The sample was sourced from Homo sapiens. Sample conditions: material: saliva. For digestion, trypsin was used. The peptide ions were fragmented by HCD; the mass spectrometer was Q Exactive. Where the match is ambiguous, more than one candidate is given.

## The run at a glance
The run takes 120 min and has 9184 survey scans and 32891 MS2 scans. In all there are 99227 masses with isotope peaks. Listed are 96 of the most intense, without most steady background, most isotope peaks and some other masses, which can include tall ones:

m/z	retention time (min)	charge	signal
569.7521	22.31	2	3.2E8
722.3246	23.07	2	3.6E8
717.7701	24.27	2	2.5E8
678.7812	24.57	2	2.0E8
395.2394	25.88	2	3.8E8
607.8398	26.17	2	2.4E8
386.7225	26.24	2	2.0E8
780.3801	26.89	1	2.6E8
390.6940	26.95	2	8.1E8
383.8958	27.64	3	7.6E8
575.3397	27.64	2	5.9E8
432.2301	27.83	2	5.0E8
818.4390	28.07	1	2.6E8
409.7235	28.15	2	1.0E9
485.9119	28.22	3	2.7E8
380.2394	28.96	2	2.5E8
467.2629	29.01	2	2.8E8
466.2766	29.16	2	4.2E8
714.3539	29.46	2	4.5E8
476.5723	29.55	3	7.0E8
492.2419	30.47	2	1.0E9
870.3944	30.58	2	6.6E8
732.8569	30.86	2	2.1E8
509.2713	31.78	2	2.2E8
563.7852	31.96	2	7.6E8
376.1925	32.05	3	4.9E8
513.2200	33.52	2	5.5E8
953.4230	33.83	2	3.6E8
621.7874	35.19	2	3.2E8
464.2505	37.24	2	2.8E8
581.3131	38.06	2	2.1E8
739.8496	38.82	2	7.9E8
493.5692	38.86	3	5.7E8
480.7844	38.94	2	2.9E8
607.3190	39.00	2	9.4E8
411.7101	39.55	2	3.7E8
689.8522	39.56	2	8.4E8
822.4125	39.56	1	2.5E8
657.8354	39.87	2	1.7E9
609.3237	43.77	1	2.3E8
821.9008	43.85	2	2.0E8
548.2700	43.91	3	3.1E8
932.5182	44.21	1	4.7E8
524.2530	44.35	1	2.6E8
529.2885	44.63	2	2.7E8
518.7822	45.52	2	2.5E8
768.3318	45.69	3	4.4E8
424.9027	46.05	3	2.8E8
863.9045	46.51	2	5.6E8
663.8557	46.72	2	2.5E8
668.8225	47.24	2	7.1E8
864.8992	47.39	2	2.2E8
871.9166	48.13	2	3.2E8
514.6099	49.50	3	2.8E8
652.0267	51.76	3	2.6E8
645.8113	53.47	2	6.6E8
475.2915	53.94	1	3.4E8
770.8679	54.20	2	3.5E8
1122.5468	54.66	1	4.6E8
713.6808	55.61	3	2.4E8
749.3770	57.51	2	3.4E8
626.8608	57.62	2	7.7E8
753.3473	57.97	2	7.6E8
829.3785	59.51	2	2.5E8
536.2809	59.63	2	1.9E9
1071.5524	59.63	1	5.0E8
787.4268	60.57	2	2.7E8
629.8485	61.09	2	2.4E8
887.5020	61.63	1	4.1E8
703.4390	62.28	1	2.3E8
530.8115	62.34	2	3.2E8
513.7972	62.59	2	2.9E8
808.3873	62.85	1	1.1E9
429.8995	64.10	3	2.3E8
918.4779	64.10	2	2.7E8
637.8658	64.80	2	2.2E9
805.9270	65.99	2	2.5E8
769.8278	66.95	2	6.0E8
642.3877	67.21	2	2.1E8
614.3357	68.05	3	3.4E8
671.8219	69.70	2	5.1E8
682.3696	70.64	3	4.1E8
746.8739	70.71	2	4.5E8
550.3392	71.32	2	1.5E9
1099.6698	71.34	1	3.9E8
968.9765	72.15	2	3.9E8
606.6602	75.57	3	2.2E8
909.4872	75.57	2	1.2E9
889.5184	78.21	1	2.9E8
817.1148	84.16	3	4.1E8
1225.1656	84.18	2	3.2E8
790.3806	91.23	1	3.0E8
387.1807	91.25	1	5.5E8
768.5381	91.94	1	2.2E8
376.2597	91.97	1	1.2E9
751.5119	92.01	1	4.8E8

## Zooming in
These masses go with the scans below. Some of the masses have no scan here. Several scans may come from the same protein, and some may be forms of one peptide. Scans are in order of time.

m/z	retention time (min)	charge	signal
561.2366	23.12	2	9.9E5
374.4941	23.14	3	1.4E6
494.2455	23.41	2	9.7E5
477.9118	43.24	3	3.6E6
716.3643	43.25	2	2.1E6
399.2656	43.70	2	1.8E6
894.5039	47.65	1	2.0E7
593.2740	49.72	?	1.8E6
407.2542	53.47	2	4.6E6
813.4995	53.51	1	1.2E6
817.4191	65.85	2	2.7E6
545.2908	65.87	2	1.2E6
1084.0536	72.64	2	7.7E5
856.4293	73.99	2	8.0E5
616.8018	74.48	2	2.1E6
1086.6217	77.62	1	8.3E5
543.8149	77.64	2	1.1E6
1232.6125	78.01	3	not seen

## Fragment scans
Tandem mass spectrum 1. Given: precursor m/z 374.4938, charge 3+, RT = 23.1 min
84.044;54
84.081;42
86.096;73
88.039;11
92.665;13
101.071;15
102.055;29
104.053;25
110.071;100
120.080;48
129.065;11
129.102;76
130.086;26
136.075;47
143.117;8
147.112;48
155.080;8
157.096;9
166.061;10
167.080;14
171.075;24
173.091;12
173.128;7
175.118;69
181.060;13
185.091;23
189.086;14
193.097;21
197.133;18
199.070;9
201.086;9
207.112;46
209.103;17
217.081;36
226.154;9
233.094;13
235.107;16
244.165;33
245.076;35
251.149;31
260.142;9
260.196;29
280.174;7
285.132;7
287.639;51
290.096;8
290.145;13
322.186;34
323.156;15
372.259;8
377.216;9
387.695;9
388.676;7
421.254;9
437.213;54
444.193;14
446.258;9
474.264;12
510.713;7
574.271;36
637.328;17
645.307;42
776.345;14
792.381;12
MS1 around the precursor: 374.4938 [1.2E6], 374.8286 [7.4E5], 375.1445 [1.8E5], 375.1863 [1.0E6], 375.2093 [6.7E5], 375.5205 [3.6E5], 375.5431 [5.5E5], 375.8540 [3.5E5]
Proposed sequence: TDEMAHFDR - very high, 99%
From: Catalase (CAT, P04040)
Assigned peaks:
  84.044 immonium E-H2O
  88.039 immonium D
  102.055 immonium E
  104.053 immonium M
  110.071 immonium H
  120.080 immonium F
  175.118 y1
  189.086 a2
  199.070 b2-H2O
  217.081 b2
  287.639 y4 2+
  290.145 y2
  323.156 y5 2+
  388.676 y6 2+
  437.213 y3
  444.193 y7-H2O 2+
  510.713 y8 2+
  574.271 y4
  645.307 y5
  776.345 y6

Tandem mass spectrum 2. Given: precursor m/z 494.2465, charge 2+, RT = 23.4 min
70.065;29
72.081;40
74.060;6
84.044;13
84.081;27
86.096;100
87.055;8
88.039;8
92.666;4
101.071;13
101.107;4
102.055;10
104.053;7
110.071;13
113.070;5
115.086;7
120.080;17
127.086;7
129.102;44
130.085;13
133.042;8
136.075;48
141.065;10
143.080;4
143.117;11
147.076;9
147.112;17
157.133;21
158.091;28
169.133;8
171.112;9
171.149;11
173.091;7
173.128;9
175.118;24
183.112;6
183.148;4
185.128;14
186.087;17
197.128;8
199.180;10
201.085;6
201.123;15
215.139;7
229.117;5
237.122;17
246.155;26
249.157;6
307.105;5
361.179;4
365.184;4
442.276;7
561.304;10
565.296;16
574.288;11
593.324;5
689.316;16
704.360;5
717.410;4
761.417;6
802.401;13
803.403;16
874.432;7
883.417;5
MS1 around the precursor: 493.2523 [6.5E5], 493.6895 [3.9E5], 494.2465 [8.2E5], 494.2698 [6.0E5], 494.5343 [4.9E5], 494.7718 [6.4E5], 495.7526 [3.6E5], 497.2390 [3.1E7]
Proposed sequence: NALDNVDAR - very high, 99%
From: Ubiquitin-like modifier-activating enzyme 1 (UBA1, P22314)
Assigned peaks:
  72.081 immonium V
  86.096 immonium L/I
  87.055 a1
  88.039 immonium D
  158.091 a2
  175.118 y1
  186.087 b2
  246.155 y2
  361.179 y3
  574.288 y5
  689.316 y6
  802.401 y7

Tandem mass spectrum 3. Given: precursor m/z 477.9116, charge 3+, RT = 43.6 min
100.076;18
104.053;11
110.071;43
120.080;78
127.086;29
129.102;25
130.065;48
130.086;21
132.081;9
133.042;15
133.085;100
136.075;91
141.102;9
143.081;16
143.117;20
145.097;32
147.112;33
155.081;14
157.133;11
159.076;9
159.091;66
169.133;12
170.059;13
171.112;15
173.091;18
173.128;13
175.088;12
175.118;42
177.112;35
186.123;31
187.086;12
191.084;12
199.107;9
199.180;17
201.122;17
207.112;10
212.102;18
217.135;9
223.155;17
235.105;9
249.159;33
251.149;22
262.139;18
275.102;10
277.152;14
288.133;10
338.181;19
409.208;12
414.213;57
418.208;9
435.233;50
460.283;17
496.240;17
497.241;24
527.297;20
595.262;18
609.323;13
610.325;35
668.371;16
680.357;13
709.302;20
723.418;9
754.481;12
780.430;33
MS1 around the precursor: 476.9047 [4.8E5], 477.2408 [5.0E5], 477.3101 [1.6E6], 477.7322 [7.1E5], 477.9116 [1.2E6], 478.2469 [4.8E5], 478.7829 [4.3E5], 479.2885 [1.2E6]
Proposed sequence: YLHIPVNC(+57.02)PYR - very high, 99%
From: Catalase (CAT, P04040)
Assigned peaks:
  110.071 immonium H
  133.042 immonium C(cam)
  136.075 immonium Y
  175.118 y1
  249.159 a2
  277.152 b2
  338.181 y2
  414.213 b3
  418.208 y3-NH3
  435.233 y3
  527.297 b4
  595.262 y4
  709.302 y5
  723.418 b6

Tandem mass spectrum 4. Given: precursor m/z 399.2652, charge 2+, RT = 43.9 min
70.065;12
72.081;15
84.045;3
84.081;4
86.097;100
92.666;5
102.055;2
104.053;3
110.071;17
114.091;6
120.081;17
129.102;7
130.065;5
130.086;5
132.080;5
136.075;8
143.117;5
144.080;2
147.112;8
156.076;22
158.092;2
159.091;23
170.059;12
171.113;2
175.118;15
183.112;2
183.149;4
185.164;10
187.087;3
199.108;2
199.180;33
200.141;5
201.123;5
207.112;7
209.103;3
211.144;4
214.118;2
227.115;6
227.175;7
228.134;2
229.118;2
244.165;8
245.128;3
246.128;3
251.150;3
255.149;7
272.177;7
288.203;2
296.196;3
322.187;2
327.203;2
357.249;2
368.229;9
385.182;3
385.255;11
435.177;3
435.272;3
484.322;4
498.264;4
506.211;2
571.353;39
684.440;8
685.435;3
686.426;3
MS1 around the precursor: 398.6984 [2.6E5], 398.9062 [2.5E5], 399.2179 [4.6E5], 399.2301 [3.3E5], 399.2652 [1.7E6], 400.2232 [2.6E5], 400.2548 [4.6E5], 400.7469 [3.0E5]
Proposed sequence: LLSVPLR - very high, 99%
From: Apoptosis-associated speck-like protein containing a CARD (PYCARD, Q9ULZ3)
Assigned peaks:
  70.065 immonium P
  72.081 immonium V
  86.097 immonium L/I
  158.092 y1-NH3
  175.118 y1
  183.112 internal-LS-H2O
  183.149 internal-PL-CO
  199.180 a2
  201.123 internal-LS
  211.144 internal-PL
  227.175 b2
  288.203 y2
  296.196 b3-H2O
  368.229 y3-NH3
  385.255 y3
  484.322 y4
  571.353 y5
  684.440 y6

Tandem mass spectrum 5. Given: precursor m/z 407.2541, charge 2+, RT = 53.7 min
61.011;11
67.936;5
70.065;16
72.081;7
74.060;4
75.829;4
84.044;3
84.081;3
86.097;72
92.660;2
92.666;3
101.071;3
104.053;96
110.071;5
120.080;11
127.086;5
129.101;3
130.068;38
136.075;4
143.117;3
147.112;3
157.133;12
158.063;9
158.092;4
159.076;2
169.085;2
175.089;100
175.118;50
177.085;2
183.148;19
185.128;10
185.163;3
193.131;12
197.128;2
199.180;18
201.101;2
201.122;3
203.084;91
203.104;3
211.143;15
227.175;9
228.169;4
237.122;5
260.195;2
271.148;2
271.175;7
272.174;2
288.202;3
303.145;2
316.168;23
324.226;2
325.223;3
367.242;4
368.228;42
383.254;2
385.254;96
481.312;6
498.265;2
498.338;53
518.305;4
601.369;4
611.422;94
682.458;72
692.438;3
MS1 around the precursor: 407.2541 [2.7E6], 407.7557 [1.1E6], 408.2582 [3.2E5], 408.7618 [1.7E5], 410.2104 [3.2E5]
Proposed sequence: MALLPIR - very high, 99%
From: Actin-related protein 2/3 complex subunit 3 (ARPC3, O15145)
Assigned peaks:
  70.065 immonium P
  86.097 immonium L/I
  104.053 immonium M
  157.133 internal-AL-CO
  158.092 y1-NH3
  175.089 a2
  175.118 y1
  183.148 internal-LP-CO
  185.128 internal-AL
  199.180 internal-LL-CO
  203.084 b2
  211.143 internal-LP
  227.175 internal-LL
  271.175 y2-NH3
  288.202 y2
  316.168 b3
  324.226 internal-LLP
  367.242 y3-H2O
  368.228 y3-NH3
  385.254 y3
  481.312 y4-NH3
  498.338 y4
  611.422 y5
  682.458 y6

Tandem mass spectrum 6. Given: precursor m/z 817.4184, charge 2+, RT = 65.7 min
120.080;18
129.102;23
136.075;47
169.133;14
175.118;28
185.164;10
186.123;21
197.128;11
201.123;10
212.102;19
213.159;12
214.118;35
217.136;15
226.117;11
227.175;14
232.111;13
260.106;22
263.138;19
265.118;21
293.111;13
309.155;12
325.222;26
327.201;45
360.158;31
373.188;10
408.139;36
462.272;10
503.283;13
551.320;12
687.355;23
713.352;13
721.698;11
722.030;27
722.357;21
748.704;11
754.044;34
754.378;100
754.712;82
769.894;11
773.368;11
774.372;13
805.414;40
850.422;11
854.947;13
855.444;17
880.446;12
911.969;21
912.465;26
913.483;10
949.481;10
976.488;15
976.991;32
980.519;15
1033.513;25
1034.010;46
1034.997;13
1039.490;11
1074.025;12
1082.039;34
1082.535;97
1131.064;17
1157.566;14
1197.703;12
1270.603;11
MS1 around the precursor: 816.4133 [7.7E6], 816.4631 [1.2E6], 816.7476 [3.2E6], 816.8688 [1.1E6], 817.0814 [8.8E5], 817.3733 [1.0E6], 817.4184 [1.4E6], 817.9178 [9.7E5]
Proposed sequence: none found

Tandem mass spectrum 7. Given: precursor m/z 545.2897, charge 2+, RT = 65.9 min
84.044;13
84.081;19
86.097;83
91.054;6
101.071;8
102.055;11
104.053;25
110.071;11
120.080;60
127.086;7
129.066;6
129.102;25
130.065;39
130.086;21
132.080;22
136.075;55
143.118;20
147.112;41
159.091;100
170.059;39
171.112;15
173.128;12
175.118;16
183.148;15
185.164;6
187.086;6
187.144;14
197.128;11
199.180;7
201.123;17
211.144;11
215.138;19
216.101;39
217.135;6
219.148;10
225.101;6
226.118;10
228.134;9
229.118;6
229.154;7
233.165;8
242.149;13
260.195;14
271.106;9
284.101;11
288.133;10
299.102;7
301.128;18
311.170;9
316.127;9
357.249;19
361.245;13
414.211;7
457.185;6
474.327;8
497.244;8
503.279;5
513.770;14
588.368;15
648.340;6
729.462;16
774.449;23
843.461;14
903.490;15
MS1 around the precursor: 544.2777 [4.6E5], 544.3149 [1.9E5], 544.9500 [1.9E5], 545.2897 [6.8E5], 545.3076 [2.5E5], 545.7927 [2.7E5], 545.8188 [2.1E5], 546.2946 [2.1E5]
Proposed sequence: WEWNLTIK - very high, 99%
From: Rho GDP-dissociation inhibitor 1 (ARHGDIA, P52565)
Assigned peaks:
  84.044 immonium E-H2O
  84.081 immonium K-NH3
  86.097 immonium L/I
  102.055 immonium E
  129.102 y1-H2O
  130.086 y1-NH3
  147.112 y1
  159.091 immonium W
  229.154 y4-NH3 2+
  260.195 y2
  288.133 a2
  316.127 b2
  361.245 y3
  414.211 internal-WNL
  474.327 y4
  588.368 y5
  774.449 y6
  903.490 y7

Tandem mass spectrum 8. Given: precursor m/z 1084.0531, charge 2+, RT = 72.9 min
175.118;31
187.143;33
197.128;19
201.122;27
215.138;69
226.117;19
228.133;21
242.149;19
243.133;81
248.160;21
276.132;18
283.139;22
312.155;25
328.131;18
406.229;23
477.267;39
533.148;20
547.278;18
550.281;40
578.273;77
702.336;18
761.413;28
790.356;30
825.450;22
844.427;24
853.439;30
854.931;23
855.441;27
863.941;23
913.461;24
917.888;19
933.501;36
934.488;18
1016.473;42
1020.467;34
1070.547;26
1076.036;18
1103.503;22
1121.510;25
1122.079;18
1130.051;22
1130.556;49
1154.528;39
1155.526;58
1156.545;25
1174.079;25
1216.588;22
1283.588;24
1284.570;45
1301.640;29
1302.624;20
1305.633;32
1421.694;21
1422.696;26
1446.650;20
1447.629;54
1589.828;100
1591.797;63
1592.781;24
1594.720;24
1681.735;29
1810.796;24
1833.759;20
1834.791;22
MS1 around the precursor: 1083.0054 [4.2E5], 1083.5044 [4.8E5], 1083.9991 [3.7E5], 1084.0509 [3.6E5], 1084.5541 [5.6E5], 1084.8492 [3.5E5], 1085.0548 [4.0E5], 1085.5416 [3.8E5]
Proposed sequence: C(+39.99)LAIHPDMVTIATGQVAGTTK - moderate, 70%
From: Echinoderm microtubule-associated protein-like 2 (EML2, O95834), if the peptide is right
Assigned peaks:
  228.133 internal-VAG
  248.160 y2
  328.131 b3
  406.229 y4
  477.267 y5
  550.281 a5
  578.273 b5
  761.413 y8
  790.356 b7
  854.931 y17-H2O 2+
  855.441 y17-NH3 2+
  863.941 y17 2+
  933.501 y10
  1020.467 b9
  1103.503 b10-H2O
  1121.510 b10
  1216.588 b11-H2O
  1305.633 b12
  1589.828 y16

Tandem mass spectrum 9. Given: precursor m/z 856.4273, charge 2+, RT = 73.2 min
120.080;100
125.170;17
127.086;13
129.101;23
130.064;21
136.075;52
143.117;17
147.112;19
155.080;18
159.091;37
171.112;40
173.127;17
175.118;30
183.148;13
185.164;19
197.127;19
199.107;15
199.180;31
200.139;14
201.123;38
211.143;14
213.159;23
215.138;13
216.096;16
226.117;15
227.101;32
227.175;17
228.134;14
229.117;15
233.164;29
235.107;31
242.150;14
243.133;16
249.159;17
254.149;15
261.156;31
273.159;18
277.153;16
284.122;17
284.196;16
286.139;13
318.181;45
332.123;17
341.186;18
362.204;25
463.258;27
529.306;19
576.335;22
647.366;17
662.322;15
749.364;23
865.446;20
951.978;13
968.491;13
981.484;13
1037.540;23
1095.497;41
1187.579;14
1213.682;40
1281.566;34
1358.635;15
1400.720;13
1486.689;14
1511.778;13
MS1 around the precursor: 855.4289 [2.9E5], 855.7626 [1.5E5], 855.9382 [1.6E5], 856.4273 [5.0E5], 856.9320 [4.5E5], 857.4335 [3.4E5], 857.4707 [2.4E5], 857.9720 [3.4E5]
Proposed sequence: VAFLWDDSMALTTGGK - high, 90%
From: Echinoderm microtubule-associated protein-like 2 (EML2, O95834)
Assigned peaks:
  120.080 immonium F
  129.101 y1-H2O
  143.117 a2
  147.112 y1
  159.091 immonium W
  171.112 b2
  216.096 internal-TGG
  261.156 y3
  318.181 b3
  362.204 y4
  463.258 y5
  576.335 y6
  647.366 y7
  865.446 y9
  1095.497 y11
  1281.566 y12

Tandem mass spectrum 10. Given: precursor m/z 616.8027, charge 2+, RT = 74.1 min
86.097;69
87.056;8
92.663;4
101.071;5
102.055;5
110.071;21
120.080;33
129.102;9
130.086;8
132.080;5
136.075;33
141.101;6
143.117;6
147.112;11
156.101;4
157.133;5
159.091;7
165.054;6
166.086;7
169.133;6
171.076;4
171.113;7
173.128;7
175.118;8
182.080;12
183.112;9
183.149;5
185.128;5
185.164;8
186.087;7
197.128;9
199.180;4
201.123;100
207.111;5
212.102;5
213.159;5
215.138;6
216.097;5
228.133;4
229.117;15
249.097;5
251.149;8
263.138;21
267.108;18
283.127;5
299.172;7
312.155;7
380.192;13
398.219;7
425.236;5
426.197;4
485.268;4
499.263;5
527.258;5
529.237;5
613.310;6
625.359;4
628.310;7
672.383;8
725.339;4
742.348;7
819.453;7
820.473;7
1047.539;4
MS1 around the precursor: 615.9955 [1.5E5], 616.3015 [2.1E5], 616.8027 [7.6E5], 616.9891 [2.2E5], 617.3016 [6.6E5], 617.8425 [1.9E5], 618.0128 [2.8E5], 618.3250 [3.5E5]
Proposed sequence: DLNTFLHEPF - low, 50%
From: Ribonuclease 7 (RNASE7, Q9H1E1) (or a close relative), if the peptide is right
Assigned peaks:
  86.097 immonium L/I
  87.056 immonium N
  102.055 immonium E
  110.071 immonium H
  120.080 immonium F
  166.086 y1
  201.123 a2
  216.097 internal-NT
  228.133 internal-LN
  229.117 b2
  249.097 internal-HE-H2O
  251.149 internal-LH
  263.138 y2
  267.108 internal-HE
  380.192 internal-LHE
  398.219 internal-FLH
  426.197 b4-H2O
  499.263 internal-TFLH
  527.258 internal-FLHE
  529.237 y4

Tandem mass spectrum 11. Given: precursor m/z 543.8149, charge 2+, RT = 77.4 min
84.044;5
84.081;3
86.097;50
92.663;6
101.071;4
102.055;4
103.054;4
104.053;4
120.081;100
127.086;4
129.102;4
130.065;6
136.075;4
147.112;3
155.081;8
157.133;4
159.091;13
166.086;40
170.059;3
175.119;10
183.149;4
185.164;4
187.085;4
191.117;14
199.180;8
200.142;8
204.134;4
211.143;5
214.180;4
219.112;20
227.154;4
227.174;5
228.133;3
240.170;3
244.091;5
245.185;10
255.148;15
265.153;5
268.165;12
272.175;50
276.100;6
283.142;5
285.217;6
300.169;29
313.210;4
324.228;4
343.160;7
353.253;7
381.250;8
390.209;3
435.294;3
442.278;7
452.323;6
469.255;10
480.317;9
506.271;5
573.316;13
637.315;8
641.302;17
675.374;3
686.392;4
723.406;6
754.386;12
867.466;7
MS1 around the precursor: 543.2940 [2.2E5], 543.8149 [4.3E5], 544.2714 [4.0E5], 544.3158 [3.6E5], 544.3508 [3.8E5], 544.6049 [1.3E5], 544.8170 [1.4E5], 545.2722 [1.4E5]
Proposed sequence: GPLLVQDVVF - very high, 99%
From: Catalase (CAT, P04040)
Assigned peaks:
  84.044 immonium Q-NH3
  86.097 immonium L/I
  101.071 immonium Q
  120.081 immonium F
  127.086 a2
  155.081 b2
  166.086 y1
  240.170 a3
  265.153 y2
  268.165 b3
  324.228 internal-PLL
  343.160 internal-VQD
  353.253 a4
  381.250 b4
  452.323 a5
  480.317 b5
  723.406 b7

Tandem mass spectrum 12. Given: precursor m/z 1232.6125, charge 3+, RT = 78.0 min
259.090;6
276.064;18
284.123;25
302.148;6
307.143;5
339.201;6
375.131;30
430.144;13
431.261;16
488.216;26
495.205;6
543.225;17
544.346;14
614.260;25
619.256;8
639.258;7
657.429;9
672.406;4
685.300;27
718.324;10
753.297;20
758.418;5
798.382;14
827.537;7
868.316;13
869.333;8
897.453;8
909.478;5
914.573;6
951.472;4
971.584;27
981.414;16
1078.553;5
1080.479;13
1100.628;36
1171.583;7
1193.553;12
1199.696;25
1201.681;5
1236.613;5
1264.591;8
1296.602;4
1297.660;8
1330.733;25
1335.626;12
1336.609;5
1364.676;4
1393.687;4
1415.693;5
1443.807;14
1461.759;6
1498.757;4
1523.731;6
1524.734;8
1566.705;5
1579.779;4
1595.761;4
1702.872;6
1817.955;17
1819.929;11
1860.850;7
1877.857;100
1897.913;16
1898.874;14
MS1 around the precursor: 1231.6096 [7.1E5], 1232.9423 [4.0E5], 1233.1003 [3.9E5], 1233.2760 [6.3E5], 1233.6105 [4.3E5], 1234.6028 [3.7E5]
Proposed sequence: RNDNLLKALQLNELTM(+15.99)DDDTAVLVIDNGSGMC(+57.02)K isolated at M+3 - low, 60% / RN(+0.98)DNLLKALQLNELTM(+15.99)DDDTAVLVIDNGSGMC(+57.02)K isolated at M+2 - very low, 10% / RNDN(+0.98)LLKALQLNELTM(+15.99)DDDTAVLVIDNGSGMC(+57.02)K isolated at M+2 - very low, 10%
From: POTE ankyrin domain family member F (POTEF, A5A3E0)
Assigned peaks (best match):
  307.143 y2
  495.205 y4
  639.258 y6
  753.297 y7
  868.316 y8
  981.414 y9
  1080.479 y10
  1193.553 y11
  1461.759 b26-H2O 2+

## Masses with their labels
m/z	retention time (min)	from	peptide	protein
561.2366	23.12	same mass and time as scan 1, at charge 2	TDEMAHFDR	CAT
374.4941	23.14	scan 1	TDEMAHFDR	CAT
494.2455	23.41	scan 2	NALDNVDAR	UBA1
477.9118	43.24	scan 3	YLHIPVNC(+57.02)PYR	CAT
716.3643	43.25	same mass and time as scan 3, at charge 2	YLHIPVNC(+57.02)PYR	CAT
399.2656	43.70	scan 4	LLSVPLR	PYCARD
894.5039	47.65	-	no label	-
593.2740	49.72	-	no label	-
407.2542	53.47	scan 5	MALLPIR	ARPC3
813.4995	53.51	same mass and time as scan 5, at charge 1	MALLPIR	ARPC3
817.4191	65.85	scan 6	no label	-
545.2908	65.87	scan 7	WEWNLTIK	ARHGDIA
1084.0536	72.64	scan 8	C(+39.99)LAIHPDMVTIATGQVAGTTK (uncertain)	EML2, if the peptide is right
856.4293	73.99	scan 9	VAFLWDDSMALTTGGK	EML2
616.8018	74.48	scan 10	DLNTFLHEPF (uncertain)	RNASE7 (or a close relative), if the peptide is right
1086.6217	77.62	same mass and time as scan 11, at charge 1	GPLLVQDVVF	CAT
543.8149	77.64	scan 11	GPLLVQDVVF	CAT
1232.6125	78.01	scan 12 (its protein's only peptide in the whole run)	RNDNLLKALQLNELTM(+15.99)DDDTAVLVIDNGSGMC(+57.02)K isolated at M+3 (uncertain)	POTEF (rests on one peptide)

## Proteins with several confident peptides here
- Scans 1, 3 and 11: 3 peptides of Catalase (CAT, P04040). These scans cover residues 48-66 and 370-380 of its 527 residues.